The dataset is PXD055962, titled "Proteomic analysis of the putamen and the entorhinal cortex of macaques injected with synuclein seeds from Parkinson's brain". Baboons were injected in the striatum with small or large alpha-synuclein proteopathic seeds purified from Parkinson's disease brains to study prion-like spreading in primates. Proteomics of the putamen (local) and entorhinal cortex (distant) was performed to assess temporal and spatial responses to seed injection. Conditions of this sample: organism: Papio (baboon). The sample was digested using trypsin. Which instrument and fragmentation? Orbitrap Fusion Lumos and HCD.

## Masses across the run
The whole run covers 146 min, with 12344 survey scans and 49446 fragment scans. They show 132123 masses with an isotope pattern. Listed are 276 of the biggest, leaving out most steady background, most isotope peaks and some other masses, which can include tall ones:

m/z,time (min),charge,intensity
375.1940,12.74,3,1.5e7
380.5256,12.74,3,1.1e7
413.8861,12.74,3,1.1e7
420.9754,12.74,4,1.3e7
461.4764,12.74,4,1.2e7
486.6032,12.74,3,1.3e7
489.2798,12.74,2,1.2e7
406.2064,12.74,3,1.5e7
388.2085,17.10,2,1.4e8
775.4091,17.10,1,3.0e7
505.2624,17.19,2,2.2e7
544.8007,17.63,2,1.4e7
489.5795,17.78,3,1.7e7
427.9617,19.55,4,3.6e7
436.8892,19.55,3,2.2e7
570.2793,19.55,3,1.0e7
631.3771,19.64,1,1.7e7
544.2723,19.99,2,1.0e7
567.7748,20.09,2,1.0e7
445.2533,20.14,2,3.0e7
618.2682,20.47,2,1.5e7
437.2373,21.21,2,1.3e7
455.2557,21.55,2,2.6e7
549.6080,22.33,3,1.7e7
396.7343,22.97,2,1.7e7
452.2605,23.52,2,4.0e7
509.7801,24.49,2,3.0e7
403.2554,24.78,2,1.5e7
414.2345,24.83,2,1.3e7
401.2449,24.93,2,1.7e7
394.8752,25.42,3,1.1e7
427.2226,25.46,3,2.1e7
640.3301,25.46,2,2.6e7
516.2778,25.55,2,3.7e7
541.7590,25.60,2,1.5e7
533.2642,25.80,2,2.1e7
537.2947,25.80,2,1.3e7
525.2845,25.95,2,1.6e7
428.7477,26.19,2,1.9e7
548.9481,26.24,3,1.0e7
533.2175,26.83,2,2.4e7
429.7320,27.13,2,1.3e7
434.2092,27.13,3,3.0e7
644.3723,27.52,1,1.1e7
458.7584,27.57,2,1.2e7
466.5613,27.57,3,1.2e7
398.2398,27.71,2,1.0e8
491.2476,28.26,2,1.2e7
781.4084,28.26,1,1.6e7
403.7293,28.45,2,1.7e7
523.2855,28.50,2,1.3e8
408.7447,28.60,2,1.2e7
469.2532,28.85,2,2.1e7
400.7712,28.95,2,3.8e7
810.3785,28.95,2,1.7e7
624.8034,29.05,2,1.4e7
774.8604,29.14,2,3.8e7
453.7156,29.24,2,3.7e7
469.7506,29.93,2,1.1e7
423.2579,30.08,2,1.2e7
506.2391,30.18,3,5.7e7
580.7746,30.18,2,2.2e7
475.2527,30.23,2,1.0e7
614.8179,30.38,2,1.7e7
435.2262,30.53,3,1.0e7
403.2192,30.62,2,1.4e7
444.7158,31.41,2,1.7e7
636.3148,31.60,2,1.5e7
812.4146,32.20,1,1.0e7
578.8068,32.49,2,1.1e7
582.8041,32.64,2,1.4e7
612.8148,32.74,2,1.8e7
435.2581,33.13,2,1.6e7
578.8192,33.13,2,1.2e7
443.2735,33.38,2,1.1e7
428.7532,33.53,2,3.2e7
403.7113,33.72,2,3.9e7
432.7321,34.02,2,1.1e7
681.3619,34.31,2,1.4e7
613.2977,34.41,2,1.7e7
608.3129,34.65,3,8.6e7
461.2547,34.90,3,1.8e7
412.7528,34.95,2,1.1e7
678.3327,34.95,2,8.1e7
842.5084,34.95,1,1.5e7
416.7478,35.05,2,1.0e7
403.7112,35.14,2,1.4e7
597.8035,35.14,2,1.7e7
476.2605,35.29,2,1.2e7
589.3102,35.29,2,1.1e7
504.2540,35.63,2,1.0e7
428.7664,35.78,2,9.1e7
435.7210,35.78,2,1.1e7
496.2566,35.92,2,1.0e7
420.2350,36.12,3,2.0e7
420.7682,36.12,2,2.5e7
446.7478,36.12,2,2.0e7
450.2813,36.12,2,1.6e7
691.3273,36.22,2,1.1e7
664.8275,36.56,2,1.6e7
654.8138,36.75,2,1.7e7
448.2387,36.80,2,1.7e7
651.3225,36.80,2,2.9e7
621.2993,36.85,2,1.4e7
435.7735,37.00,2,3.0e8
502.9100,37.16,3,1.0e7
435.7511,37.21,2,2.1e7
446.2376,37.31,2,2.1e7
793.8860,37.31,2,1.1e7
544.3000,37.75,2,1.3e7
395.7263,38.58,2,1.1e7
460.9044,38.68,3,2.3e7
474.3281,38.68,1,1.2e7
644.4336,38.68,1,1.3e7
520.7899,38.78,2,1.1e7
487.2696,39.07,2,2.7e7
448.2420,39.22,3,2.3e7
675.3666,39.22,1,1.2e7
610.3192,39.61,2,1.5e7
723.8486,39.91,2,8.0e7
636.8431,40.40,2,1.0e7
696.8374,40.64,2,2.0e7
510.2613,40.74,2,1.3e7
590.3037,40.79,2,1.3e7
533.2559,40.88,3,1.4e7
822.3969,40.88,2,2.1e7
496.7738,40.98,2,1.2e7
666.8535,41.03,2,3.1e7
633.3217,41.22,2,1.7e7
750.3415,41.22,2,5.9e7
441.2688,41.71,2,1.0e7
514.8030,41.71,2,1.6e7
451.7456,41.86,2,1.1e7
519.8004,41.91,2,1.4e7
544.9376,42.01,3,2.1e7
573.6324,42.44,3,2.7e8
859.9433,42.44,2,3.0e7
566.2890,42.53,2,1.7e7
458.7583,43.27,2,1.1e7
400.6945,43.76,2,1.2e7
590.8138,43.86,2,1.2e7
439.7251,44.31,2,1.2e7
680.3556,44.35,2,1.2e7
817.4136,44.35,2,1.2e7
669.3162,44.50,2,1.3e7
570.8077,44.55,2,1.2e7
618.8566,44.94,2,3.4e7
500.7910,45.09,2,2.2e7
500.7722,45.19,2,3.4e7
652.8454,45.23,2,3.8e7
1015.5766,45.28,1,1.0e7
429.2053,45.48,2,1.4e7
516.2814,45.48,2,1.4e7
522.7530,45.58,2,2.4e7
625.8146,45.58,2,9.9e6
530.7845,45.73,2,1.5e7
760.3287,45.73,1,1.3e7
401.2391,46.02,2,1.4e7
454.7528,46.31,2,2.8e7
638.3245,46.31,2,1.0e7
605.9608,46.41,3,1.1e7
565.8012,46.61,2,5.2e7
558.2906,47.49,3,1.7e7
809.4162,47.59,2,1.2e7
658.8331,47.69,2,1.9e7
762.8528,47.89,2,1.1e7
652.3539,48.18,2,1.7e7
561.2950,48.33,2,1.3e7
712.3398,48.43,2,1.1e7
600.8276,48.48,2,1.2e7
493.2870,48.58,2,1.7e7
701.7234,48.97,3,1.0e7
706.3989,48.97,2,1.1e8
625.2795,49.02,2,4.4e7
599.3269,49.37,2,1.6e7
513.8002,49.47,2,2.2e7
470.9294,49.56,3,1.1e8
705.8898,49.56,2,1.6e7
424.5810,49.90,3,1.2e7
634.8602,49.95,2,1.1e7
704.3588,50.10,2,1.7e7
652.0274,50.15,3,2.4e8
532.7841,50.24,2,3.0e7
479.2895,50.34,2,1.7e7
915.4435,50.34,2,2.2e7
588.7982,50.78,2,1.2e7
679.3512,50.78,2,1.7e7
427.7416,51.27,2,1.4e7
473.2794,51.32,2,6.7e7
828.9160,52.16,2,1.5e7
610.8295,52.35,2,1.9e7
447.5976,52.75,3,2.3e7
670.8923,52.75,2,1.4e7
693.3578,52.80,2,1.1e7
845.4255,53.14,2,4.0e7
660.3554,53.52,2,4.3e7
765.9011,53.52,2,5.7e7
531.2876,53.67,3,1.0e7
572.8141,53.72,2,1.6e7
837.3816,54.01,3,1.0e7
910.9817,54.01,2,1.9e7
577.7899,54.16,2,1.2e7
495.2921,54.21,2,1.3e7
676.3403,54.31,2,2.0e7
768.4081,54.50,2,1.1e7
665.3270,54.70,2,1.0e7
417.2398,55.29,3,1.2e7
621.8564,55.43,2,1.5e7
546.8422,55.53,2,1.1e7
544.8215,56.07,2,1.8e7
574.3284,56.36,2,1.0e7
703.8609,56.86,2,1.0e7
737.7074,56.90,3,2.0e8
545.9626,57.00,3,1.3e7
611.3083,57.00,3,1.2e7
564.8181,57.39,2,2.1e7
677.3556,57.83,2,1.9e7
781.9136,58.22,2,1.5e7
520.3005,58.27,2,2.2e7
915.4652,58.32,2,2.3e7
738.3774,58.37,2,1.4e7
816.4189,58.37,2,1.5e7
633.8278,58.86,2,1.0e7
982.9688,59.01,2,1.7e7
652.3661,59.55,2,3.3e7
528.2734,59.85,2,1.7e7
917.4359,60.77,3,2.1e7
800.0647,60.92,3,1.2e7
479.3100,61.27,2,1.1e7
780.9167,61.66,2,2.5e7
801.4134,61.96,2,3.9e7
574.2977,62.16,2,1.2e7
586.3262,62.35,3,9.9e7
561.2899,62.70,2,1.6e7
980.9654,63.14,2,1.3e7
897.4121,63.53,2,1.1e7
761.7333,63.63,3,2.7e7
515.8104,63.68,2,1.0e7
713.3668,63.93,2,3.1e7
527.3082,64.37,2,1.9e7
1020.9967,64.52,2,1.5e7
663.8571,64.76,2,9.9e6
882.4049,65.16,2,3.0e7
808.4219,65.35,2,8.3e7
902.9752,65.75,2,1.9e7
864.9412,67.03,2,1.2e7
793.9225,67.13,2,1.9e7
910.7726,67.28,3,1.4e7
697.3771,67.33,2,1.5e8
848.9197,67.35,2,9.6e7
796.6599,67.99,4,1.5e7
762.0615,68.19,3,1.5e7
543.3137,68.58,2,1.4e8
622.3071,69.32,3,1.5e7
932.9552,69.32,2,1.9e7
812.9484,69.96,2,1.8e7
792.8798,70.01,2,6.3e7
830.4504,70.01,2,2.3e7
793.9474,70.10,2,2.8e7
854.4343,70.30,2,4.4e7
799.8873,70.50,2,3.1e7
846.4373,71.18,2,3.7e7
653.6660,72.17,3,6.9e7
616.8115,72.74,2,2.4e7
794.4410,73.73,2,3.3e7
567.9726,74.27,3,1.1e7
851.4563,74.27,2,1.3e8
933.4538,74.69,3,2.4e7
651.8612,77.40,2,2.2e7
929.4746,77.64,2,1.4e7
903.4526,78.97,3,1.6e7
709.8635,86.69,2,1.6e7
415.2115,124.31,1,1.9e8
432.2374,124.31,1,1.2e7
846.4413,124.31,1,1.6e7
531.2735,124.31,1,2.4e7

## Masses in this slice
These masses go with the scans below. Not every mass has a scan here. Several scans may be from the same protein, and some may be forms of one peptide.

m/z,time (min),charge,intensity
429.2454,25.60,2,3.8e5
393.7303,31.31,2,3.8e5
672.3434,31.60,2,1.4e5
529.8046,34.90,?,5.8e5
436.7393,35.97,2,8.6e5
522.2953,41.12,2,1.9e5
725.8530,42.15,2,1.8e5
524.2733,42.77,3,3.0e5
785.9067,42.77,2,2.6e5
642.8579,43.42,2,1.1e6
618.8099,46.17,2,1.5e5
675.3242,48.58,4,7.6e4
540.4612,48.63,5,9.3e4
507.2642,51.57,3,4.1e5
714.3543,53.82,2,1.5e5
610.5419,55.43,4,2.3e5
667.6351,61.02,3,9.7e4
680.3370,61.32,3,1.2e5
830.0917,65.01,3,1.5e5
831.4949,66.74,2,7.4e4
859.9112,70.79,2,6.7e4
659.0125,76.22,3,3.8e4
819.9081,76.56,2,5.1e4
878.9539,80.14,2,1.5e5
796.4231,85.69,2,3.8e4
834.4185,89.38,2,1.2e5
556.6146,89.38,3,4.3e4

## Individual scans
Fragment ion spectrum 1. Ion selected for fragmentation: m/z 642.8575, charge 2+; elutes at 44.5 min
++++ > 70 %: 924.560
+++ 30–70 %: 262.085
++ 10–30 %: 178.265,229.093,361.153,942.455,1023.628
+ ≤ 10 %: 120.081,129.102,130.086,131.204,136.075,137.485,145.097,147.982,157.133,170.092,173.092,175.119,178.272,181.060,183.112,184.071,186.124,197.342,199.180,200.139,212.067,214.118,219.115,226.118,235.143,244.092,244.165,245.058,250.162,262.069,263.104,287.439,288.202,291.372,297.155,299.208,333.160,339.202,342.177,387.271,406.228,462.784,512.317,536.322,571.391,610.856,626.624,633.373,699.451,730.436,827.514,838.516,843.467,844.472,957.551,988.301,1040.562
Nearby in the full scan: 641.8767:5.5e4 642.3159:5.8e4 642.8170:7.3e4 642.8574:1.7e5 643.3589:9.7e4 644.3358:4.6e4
Ions assigned: 924.560 = y8, 262.085 = b2, 361.153 = b3, 1023.628 = y9, 462.784 = y8(2+), 175.119 = y1, 297.155 = b3-64, 288.202 = y2, 245.058 = b2-17, 699.451 = y6, 827.514 = y7, 571.391 = y5, 610.856 = prec-64(2+), 333.160 = a3, 387.271 = y3, 512.317 = y9(2+), 226.118 = int PQ
ID: NM[Oxidation]VPQQALVIR
Reliability: very strong, 99%
From: Sodium/potassium-transporting ATPase subunit alpha (ATP1A3, A0A2I3LDI5, Papio anubis)

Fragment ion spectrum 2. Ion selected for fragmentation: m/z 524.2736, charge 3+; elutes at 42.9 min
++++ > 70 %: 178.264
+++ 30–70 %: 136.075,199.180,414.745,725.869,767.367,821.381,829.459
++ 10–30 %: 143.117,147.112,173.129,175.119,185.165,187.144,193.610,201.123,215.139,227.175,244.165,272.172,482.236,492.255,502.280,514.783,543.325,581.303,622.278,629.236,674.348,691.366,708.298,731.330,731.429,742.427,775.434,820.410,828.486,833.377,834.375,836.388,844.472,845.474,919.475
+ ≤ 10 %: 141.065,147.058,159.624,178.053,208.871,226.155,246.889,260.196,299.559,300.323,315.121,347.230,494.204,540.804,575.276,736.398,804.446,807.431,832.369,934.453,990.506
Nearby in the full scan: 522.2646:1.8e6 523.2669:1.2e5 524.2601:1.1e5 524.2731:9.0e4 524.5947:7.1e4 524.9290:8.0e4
Ions assigned: 767.367 = b8, 482.236 = b5, 691.366 = y6, 147.112 = y1, 581.303 = b6, 919.475 = y8, 804.446 = y7, 990.506 = y9, 347.230 = y3, 260.196 = y2
ID: HSSGIVADLSEQSLK
Reliability: very strong, 99%
From: Protein phosphatase 1 regulatory subunit 7 (A0A096ND99, Papio anubis)

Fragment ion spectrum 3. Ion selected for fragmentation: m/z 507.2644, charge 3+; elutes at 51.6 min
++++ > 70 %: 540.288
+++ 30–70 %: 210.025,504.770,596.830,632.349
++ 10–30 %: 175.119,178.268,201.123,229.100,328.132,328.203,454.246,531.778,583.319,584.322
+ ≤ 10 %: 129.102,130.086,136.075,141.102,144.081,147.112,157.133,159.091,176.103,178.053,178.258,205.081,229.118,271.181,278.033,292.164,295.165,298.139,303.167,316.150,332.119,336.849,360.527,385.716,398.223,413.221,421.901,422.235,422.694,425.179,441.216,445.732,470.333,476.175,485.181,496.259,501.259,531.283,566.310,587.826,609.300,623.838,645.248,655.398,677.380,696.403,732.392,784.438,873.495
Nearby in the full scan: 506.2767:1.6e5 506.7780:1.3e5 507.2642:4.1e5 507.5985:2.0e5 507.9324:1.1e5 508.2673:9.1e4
Ions assigned: no ion series assigned
ID: unidentified

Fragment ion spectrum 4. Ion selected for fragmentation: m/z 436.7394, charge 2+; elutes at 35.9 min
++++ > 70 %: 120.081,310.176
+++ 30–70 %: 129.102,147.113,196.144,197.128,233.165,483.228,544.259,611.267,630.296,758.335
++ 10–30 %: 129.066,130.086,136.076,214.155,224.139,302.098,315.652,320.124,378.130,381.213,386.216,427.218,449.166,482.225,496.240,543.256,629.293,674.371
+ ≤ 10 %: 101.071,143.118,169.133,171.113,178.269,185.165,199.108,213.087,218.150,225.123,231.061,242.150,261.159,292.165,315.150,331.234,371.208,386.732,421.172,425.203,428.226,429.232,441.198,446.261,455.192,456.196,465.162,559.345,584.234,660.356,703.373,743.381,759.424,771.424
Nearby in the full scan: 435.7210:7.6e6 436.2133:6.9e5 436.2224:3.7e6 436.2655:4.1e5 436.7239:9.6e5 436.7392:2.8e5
Ions assigned: 147.113 = y1, 129.102 = y1-18, 427.218 = b4, 386.216 = y7(2+), 130.086 = y1-17, 674.371 = y6, 171.113 = a2, 446.261 = y4, 559.345 = y5, 771.424 = y7, 429.232 = y4-17, 199.108 = b2, 331.234 = y3, 218.150 = y2, 428.226 = prec-17(2+)
ID: TPDIDLAK
Reliability: very strong, 99%
From: Neural cell adhesion molecule 1 (NCAM1, A0A2I3NI70, Papio anubis)

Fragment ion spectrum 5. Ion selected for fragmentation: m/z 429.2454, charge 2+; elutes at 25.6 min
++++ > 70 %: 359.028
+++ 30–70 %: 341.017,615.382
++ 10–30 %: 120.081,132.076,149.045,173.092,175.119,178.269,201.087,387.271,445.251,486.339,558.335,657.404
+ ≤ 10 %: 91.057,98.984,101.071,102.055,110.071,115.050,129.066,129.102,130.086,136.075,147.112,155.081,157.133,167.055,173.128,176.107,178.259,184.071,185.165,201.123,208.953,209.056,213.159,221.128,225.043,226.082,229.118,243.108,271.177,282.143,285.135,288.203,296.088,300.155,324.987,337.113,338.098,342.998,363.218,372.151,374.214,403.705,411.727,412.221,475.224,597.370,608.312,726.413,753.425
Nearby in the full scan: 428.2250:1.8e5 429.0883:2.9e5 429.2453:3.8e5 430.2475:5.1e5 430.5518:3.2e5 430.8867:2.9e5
Ions assigned: 615.382 = y5, 486.339 = y4, 387.271 = y3, 175.119 = y1, 288.203 = y2, 226.082 = b2-17, 243.108 = b2, 102.055 = imm. E, 363.218 = y6-18(2+), 597.370 = y5-18, 726.413 = y6-17, 271.177 = y2-17, 101.071 = imm. Q, 372.151 = b3
ID: NQEVVLR
Reliability: very strong, 99%
From: Kinesin-like protein KIF21A (KIF21A, A0A2I3N9H1, Papio anubis)

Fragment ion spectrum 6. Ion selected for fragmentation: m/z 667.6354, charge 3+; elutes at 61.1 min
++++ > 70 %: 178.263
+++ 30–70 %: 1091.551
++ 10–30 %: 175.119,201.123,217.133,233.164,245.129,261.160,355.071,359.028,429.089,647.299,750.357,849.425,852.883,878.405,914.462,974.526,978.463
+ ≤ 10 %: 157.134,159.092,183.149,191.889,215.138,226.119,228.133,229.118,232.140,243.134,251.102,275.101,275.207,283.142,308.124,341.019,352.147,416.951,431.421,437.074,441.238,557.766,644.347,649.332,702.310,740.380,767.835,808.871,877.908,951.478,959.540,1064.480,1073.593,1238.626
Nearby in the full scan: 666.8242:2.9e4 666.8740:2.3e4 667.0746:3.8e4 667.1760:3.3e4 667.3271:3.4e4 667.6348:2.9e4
Ions assigned: no ion series assigned
ID: unidentified

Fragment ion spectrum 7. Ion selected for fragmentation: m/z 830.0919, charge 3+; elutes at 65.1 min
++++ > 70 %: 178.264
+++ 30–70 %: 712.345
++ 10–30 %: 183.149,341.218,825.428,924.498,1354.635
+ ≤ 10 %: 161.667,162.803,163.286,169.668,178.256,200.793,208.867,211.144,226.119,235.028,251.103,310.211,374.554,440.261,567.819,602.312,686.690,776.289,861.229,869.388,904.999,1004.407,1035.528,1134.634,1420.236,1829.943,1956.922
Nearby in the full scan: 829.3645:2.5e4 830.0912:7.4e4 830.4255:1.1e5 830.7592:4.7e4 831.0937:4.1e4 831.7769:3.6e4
Ions assigned: 712.345 = y6, 825.428 = b7, 924.498 = b8, 1354.635 = b12, 341.218 = y3, 567.819 = y10(2+), 310.211 = int PIV, 1134.634 = y10, 1035.528 = b9-18
ID: EKIDPLEVEEGDPIVLPC[Carbamidomethyl]NPPK
Reliability: weak, 60%
From: Neural cell adhesion molecule L1-like protein (CHL1, A0A096N2A7, Papio anubis), if the peptide is right

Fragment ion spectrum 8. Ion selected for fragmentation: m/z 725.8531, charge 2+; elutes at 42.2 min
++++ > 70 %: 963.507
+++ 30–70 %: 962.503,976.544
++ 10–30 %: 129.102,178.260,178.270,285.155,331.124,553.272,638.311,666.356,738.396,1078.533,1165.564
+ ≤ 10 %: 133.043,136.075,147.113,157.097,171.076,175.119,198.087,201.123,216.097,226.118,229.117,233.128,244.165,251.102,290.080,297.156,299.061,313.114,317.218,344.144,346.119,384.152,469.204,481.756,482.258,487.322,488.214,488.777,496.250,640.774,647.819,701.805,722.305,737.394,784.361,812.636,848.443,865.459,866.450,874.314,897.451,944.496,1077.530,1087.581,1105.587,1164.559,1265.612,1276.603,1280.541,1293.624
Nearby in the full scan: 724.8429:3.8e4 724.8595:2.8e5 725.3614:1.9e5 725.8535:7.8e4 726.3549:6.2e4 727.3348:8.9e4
Ions assigned: 976.544 = y9, 129.102 = y1-18, 488.777 = y9(2+), 346.119 = b3, 1105.587 = y10, 136.075 = imm. Y, 317.218 = y3, 1265.612 = y11, 147.113 = y1, 487.322 = y5, 1087.581 = y10-18, 133.043 = imm. C(cam)
ID: ANC[Carbamidomethyl]EPQTYGIGLK
Reliability: strong, 90%
From: Electron transfer flavoprotein-ubiquinone oxidoreductase (ETFDH, A0A2I3LQT4, Papio anubis)
Apparently also in the isolation window: GVQSDPQALGSFSR (2+, m/z 724.86): 157.097 = b2, 175.119 = y1, 285.155 = b3, 496.250 = y4, 553.272 = y5, 666.356 = y6, 737.394 = y7, 962.503 = y9, 1077.530 = y10, 1164.559 = y11

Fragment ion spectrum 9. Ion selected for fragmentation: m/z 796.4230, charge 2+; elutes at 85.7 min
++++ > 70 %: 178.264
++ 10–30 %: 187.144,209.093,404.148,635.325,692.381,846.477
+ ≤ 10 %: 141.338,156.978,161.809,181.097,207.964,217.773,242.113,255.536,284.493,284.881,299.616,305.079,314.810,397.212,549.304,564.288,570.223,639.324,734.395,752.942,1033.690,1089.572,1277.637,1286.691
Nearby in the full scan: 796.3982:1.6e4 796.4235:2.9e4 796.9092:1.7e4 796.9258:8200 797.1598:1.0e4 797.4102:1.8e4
Ions assigned: 692.381 = y12(2+), 209.093 = b2, 846.477 = y7, 181.097 = a2, 1286.691 = y11
ID: [Gln->pyro-Glu]-QPPPETIMEVNLLK
Reliability: weak, 60%
From: Discs large MAGUK scaffold protein 3 (DLG3, A0A2I3MJE9, Papio anubis), if the peptide is right

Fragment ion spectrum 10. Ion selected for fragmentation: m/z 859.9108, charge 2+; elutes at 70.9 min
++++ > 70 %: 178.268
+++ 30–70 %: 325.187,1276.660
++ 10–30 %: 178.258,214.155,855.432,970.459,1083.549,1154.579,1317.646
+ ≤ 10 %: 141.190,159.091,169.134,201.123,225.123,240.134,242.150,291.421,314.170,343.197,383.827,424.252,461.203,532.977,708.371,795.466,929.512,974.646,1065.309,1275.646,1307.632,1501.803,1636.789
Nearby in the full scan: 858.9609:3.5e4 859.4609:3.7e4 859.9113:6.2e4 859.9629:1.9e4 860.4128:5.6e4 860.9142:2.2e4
Ions assigned: 970.459 = y8, 1154.579 = y10, 1083.549 = y9, 855.432 = y7, 1317.646 = y11, 708.371 = y6, 159.091 = imm. W
ID: GGWTYAIDFPATYTR
Reliability: strong, 90%
From: Tectonin beta-propeller repeat-containing protein 1 (TECPR1, A0A8I5R0X0, Papio anubis)

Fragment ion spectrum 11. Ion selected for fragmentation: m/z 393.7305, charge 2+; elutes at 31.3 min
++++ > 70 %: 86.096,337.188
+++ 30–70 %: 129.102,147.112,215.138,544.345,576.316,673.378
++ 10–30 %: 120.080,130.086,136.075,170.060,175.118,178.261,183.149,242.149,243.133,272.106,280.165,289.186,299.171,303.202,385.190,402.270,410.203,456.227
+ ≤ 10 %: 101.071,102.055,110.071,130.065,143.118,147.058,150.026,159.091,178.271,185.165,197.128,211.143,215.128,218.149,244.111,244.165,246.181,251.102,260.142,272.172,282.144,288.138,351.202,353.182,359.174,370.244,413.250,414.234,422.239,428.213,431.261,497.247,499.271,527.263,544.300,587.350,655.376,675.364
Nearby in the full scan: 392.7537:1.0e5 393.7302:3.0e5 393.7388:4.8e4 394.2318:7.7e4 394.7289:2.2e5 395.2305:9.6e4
Ions assigned: 86.096 = imm. L/I, 337.188 = y6(2+), 129.102 = y1-18, 147.112 = y1, 576.316 = y5, 272.106 = int PC[Propionamide], 456.227 = int PC[Propionamide]IA, 130.086 = y1-17, 289.186 = y3, 385.190 = b3, 402.270 = y4, 183.149 = a2, 359.174 = int C[Propionamide]IA, 244.111 = int PC[Propionamide]-28, 218.149 = y2, 260.142 = int C[Propionamide]I-28, 288.138 = int C[Propionamide]I, 527.263 = int PC[Propionamide]IAA, 211.143 = b2
ID: LPC[Propionamide]IAAK
Reliability: strong, 90%
From: Citrate synthase (CS, A0A2I3LP12, Papio anubis)

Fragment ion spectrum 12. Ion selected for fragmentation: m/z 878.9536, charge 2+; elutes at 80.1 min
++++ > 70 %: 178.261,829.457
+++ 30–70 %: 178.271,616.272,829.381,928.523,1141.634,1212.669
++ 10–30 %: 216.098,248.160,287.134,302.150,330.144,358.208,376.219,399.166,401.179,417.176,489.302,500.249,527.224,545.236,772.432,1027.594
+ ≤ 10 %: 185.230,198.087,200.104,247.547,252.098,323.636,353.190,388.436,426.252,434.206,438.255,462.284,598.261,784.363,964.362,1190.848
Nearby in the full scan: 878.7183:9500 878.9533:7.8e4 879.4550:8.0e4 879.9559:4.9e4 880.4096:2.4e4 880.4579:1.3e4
Ions assigned: 829.457 = y7, 928.523 = y8, 616.272 = b6, 829.381 = b8, 1141.634 = y10, 1212.669 = y11, 772.432 = y6, 330.144 = b3, 216.098 = int SQ, 302.150 = a3, 376.219 = y3, 545.236 = b5, 527.224 = b5-18, 287.134 = int ASQ, 1027.594 = y9, 358.208 = y3-18, 248.160 = y2, 489.302 = y4, 399.166 = b4-18, 417.176 = b4, 401.179 = int SQAN, 598.261 = b6-18, 434.206 = int FASQ, 200.104 = int QA, 198.087 = int SQ-18
ID: [Gln->pyro-Glu]-QFASQANVVGPWIQTK
Reliability: very strong, 99%
From: Actinin alpha 4 (ACTN4, A0A2I3MHP8, Papio anubis)

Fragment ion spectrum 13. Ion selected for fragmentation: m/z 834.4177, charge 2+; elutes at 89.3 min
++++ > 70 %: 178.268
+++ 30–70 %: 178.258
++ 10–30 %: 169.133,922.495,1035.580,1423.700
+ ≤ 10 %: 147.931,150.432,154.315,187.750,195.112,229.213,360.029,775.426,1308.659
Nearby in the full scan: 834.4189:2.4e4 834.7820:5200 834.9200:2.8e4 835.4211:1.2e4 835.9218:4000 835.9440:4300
Ions assigned: 922.495 = y8, 1423.700 = y13, 1035.580 = y9, 775.426 = y7
ID: LMDGSEIFSLLESAR
Reliability: strong, 90%
From: Erythrocyte membrane protein band 4.1 like 3 (EPB41L3, A0A2I3MPL2, Papio anubis)

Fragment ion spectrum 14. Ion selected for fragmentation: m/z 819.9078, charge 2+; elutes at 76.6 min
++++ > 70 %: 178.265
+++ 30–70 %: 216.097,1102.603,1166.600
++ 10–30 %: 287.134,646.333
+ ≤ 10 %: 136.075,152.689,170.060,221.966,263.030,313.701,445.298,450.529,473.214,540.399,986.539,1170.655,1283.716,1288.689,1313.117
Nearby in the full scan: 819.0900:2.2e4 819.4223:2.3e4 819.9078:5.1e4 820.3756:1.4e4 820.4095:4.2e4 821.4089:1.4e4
Ions assigned: 1102.603 = y9-64, 216.097 = b2, 1166.600 = y9, 287.134 = b3, 646.333 = y5, 1288.689 = y10-64, 473.214 = b4, 136.075 = imm. Y
ID: NTAWPYFLPM[Oxidation]LNR
Reliability: strong, 90%
From: V-type proton ATPase subunit H (ATP6V1H, A0A096NBF5, Papio anubis)

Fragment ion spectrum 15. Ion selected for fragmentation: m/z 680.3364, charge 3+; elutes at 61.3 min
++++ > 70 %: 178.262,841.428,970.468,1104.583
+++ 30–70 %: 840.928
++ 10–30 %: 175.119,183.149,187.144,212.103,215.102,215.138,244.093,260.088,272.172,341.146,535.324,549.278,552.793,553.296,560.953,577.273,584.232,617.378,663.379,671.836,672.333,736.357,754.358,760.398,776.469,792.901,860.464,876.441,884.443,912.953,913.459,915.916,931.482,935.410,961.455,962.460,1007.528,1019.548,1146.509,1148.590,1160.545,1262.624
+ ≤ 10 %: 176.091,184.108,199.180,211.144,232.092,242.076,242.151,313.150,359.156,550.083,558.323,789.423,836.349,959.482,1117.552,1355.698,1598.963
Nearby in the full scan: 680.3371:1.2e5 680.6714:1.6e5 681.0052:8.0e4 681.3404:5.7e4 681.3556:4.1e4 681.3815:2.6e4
Ions assigned: 970.468 = y18(2+), 841.428 = y15(2+) isotope, 1104.583 = y10, 840.928 = y15(2+), 244.093 = int AGD, 617.378 = y5, 913.459 = y17(2+) isotope, 884.443 = y16(2+), 341.146 = b4-18, 860.464 = y8, 577.273 = int PIDNH, 912.953 = y17(2+), 961.455 = y18-18(2+), 553.296 = y10(2+) isotope, 552.793 = y10(2+), 1007.528 = y9, 175.119 = y1, 215.102 = b2, 272.172 = y2, 260.088 = int N[Deamidated]GS, 935.410 = b9, 359.156 = b4, 242.076 = int N[Deamidated]GS-18, 1355.698 = y12, 789.423 = y7
ID: VN[Deamidated]GSPIDNHPFAGDVVFPR
Reliability: very strong, 99%
From: Neural cell adhesion molecule L1-like protein (CHL1, A0A096N2A7, Papio anubis)

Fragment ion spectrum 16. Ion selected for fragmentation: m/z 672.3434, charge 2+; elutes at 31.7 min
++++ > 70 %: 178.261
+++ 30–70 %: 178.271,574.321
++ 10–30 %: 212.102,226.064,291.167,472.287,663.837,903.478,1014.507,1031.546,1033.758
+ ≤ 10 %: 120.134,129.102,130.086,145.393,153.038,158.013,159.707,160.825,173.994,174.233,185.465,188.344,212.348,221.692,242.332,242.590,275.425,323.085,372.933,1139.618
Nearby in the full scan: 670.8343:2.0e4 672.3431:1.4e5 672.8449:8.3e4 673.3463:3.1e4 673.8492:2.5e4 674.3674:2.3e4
Ions assigned: 574.321 = y6, 903.478 = y9, 1014.507 = y10-17, 1031.546 = y10, 212.102 = b2, 291.167 = y3, 663.837 = prec-17(2+), 130.086 = y1-17, 129.102 = y1-18
ID: NPTQSLEPSVGSK
Reliability: strong, 90%
From: Family with sequence similarity 171 member B (FAM171B, A0A096N7Z9, Papio anubis)

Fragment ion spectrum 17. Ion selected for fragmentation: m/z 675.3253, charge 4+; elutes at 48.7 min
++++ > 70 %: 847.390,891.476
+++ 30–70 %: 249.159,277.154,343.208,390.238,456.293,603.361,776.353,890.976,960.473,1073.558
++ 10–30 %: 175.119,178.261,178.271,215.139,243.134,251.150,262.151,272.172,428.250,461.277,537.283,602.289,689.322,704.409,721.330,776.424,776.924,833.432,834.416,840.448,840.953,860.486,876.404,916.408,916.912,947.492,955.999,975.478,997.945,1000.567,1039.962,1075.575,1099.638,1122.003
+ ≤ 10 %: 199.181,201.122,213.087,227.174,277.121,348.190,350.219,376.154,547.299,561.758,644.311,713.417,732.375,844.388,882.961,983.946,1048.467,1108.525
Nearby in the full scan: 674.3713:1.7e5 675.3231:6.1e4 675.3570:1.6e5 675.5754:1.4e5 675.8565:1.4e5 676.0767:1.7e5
Ions assigned: 456.293 = y4, 603.361 = y5, 343.208 = y3, 916.912 = b16(2+) isotope, 704.409 = y6, 175.119 = y1, 1039.962 = b18-17(2+), 916.408 = b16(2+), 997.945 = b17(2+), 1122.003 = b19(2+), 272.172 = y2, 1048.467 = b18(2+), 844.388 = b14(2+)
ID: MKDSETLKPDHFEESGYTFIAPR
Reliability: strong, 90%
From: Calcium voltage-gated channel auxiliary subunit alpha2delta 1 (CACNA2D1, A0A096NS34, Papio anubis)

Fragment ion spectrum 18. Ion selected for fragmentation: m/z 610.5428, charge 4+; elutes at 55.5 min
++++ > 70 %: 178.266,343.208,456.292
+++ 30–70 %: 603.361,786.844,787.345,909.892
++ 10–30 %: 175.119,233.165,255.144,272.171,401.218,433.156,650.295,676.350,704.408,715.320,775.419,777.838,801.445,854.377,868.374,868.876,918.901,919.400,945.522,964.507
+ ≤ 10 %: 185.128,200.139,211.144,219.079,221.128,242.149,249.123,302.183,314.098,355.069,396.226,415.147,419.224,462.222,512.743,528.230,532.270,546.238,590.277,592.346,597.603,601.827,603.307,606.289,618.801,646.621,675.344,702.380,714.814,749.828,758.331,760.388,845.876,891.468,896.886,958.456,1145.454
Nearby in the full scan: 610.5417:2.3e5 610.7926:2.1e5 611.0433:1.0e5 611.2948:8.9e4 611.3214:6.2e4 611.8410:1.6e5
Relative to scan 17, this peptide measures about 259.13 Da lighter. Recurring here: that scan's y1, y2, y3, y4, y5 and y6. Moved by the same mass, divided by the ion's charge: that scan's b14(2+) to 714.814 (b12(2+) here), b16(2+) to 786.844 (b14(2+) here), b17(2+) to 868.374 (b15(2+) here), b18(2+) to 918.901 (b16(2+) here).
Ions assigned: 456.292 = y4, 343.208 = y3, 603.361 = y5, 909.892 = b16-18(2+), 787.345 = b14(2+) isotope, 786.844 = b14(2+), 272.171 = y2, 777.838 = b14-18(2+), 175.119 = y1, 919.400 = b16(2+) isotope, 715.320 = b12(2+) isotope, 868.876 = b15(2+) isotope, 704.408 = y6, 255.144 = y2-17, 918.901 = b16(2+), 433.156 = b4, 868.374 = b15(2+), 650.295 = b11(2+), 221.128 = int TF-28, 415.147 = b4-18, 714.814 = b12(2+), 249.123 = int TF, 528.230 = b5-18, 758.331 = b13(2+), 546.238 = b5, 606.289 = prec-17(4+), 302.183 = y5(2+), 314.098 = b3-18, 185.128 = int IA
ID: DSETLKPDHFEESGYTFIAPR
Reliability: very strong, 99%
From: Calcium voltage-gated channel auxiliary subunit alpha2delta 1 (CACNA2D1, A0A096NS34, Papio anubis)

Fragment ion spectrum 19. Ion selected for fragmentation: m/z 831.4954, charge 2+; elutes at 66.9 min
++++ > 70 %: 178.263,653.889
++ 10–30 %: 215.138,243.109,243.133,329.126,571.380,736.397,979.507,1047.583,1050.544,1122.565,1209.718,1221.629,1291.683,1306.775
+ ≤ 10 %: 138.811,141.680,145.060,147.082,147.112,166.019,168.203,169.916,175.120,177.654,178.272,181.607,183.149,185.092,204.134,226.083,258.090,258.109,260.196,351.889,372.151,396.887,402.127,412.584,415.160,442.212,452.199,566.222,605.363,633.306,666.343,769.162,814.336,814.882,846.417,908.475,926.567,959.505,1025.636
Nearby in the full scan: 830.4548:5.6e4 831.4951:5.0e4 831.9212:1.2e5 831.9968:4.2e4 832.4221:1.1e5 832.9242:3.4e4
Ions assigned: 653.889 = y12(2+), 1306.775 = y12, 243.133 = b2, 1209.718 = y11, 571.380 = y5, 215.138 = a2, 260.196 = y2, 605.363 = y11(2+), 926.567 = y8, 147.112 = y1, 1025.636 = y9
ID: IEIPPSVQQVPTIIK
Reliability: very strong, 99%
From: Neural cell adhesion molecule L1-like protein (CHL1, A0A096N2A7, Papio anubis)

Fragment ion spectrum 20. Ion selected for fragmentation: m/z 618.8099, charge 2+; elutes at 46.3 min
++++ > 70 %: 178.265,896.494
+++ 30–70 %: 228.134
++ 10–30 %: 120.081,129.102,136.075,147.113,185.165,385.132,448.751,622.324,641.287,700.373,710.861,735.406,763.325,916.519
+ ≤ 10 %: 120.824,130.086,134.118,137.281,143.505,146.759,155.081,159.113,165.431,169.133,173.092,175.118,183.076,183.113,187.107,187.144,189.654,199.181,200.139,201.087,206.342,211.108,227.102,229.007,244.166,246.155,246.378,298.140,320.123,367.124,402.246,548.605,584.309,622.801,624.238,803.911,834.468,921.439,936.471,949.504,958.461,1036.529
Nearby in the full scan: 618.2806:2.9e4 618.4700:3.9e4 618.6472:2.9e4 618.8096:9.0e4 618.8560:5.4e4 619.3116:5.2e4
Ions assigned: 622.324 = y5, 735.406 = y6, 129.102 = y1-18, 385.132 = b4-18, 147.113 = y1, 173.092 = a2, 1036.529 = y9, 949.504 = y8, 834.468 = y7, 201.087 = b2, 183.076 = b2-18, 130.086 = y1-17
ID: EASDVLC[Carbamidomethyl]TITK
Reliability: very strong, 99%
From: Ribosomal protein S6 kinase (RPS6KA2, A0A2I3LMZ3, Papio anubis)

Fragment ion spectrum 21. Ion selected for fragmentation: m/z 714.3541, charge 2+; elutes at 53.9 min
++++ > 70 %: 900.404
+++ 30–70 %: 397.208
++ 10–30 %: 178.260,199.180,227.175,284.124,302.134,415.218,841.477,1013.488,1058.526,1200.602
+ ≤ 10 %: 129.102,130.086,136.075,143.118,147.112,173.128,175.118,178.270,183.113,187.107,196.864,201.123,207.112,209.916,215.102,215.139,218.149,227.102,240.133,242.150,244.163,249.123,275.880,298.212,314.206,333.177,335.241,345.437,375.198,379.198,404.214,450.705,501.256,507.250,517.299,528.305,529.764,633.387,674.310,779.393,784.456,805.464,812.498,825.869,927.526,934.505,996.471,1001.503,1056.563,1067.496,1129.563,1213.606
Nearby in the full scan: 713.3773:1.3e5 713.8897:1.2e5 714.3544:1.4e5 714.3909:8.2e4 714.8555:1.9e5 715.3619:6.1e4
Ions assigned: 900.404 = y8, 397.208 = b4-18, 284.124 = b3-18, 1013.488 = y9, 199.180 = int II-28, 227.175 = int II, 302.134 = b3, 415.218 = b4, 187.107 = a2, 201.123 = int SI, 450.705 = y8(2+), 215.102 = b2, 674.310 = y6, 173.128 = int SI-28, 175.118 = y1, 375.198 = y3, 1213.606 = y11, 507.250 = y9(2+), 528.305 = b5, 227.102 = int PE, 996.471 = y9-17, 314.206 = int SII, 183.113 = int SI-18
ID: DVSIIPESPDAER
Reliability: very strong, 99%
From: Tectonin beta-propeller repeat-containing protein 1 (TECPR1, A0A8I5R0X0, Papio anubis)

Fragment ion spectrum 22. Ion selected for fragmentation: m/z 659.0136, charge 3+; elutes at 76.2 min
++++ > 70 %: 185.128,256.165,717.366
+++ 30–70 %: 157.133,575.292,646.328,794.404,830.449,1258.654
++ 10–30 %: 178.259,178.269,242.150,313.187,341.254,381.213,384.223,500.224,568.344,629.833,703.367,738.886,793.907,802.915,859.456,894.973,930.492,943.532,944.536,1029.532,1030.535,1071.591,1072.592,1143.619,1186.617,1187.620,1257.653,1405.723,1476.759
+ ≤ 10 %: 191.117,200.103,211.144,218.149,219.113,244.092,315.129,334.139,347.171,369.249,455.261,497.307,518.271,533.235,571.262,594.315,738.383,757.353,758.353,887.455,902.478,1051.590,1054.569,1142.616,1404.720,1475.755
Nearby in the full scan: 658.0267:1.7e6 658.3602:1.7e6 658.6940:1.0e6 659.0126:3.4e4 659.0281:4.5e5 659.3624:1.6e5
Ions assigned: no ion series assigned
ID: no confident match

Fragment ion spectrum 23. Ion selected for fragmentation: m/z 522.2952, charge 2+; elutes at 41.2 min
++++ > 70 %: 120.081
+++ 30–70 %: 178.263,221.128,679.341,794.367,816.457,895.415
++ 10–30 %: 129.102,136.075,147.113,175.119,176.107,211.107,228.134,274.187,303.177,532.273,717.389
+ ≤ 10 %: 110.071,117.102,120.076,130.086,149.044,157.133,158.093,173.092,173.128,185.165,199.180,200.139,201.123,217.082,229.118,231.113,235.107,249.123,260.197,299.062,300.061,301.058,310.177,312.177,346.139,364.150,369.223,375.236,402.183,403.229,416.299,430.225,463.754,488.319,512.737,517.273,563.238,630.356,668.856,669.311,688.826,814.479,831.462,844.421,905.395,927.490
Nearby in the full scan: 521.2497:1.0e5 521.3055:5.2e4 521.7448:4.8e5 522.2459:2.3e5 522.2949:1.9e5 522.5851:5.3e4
Ions assigned: 816.457 = y7, 228.134 = b2, 717.389 = y6, 175.119 = y1, 211.107 = b2-17, 927.490 = y8-17, 488.319 = y4, 158.093 = y1-17, 463.754 = y8-18(2+), 200.139 = a2, 310.177 = b3-17, 375.236 = y3
ID: VQVNDIISR
Reliability: very strong, 99%
From: Family with sequence similarity 171 member B (FAM171B, A0A096N7Z9, Papio anubis)
Apparently also in the isolation window: FTDFEEVR (2+, m/z 521.75): 249.123 = b2, 274.187 = y2, 364.150 = b3, 403.229 = y3, 532.273 = y4, 679.341 = y5, 794.367 = y6, 895.415 = y7

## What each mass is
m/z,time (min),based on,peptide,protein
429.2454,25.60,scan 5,NQEVVLR,KIF21A
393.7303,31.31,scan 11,LPC[Propionamide]IAAK,Citrate synthase (A0A2I3LP12)
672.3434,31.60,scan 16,NPTQSLEPSVGSK,FAM171B
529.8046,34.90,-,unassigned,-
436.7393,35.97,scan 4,TPDIDLAK,NCAM1
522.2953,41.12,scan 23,VQVNDIISR,FAM171B
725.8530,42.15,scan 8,ANC[Carbamidomethyl]EPQTYGIGLK,ETFDH
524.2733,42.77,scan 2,HSSGIVADLSEQSLK,Protein phosphatase 1 regulatory subunit 7 (A0A096ND99)
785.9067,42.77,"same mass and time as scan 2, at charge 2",HSSGIVADLSEQSLK,Protein phosphatase 1 regulatory subunit 7 (A0A096ND99)
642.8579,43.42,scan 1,NM[Oxidation]VPQQALVIR,ATP1A3
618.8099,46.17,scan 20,EASDVLC[Carbamidomethyl]TITK,RPS6KA2
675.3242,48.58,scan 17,MKDSETLKPDHFEESGYTFIAPR,CACNA2D1
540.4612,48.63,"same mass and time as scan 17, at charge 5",MKDSETLKPDHFEESGYTFIAPR,CACNA2D1
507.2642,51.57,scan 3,unassigned,-
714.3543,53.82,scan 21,DVSIIPESPDAER,TECPR1
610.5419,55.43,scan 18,DSETLKPDHFEESGYTFIAPR,CACNA2D1
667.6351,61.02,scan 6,unassigned,-
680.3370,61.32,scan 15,VN[Deamidated]GSPIDNHPFAGDVVFPR,CHL1
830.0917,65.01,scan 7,EKIDPLEVEEGDPIVLPC[Carbamidomethyl]NPPK (uncertain),"CHL1, if the peptide is right"
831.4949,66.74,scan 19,IEIPPSVQQVPTIIK,CHL1
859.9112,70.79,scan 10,GGWTYAIDFPATYTR,TECPR1
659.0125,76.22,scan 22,unassigned,-
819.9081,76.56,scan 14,NTAWPYFLPM[Oxidation]LNR,ATP6V1H
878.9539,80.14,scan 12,[Gln->pyro-Glu]-QFASQANVVGPWIQTK,ACTN4
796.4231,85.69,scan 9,[Gln->pyro-Glu]-QPPPETIMEVNLLK (uncertain),"DLG3, if the peptide is right"
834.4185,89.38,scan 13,LMDGSEIFSLLESAR,EPB41L3
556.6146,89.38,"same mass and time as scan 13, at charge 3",LMDGSEIFSLLESAR,EPB41L3

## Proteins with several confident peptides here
- Scans 10 and 21: 2 peptides of Tectonin beta-propeller repeat-containing protein 1 (TECPR1, A0A8I5R0X0, Papio anubis). These scans cover residues 184-198 and 984-996 of its 1266 residues.
- Scans 15 and 19: 2 peptides of Neural cell adhesion molecule L1-like protein (CHL1, A0A096N2A7, Papio anubis). These scans cover residues 25-39 and 382-400 of its 1225 residues. Scan 7 may belong here too.
- Scans 16 and 23: 2 peptides of Family with sequence similarity 171 member B (FAM171B, A0A096N7Z9, Papio anubis). These scans cover residues 83-91 and 476-488 of its 822 residues.
- Scans 17 and 18: 2 peptides of Calcium voltage-gated channel auxiliary subunit alpha2delta 1 (CACNA2D1, A0A096NS34, Papio anubis). These scans cover residues 613-635 of its 1074 residues.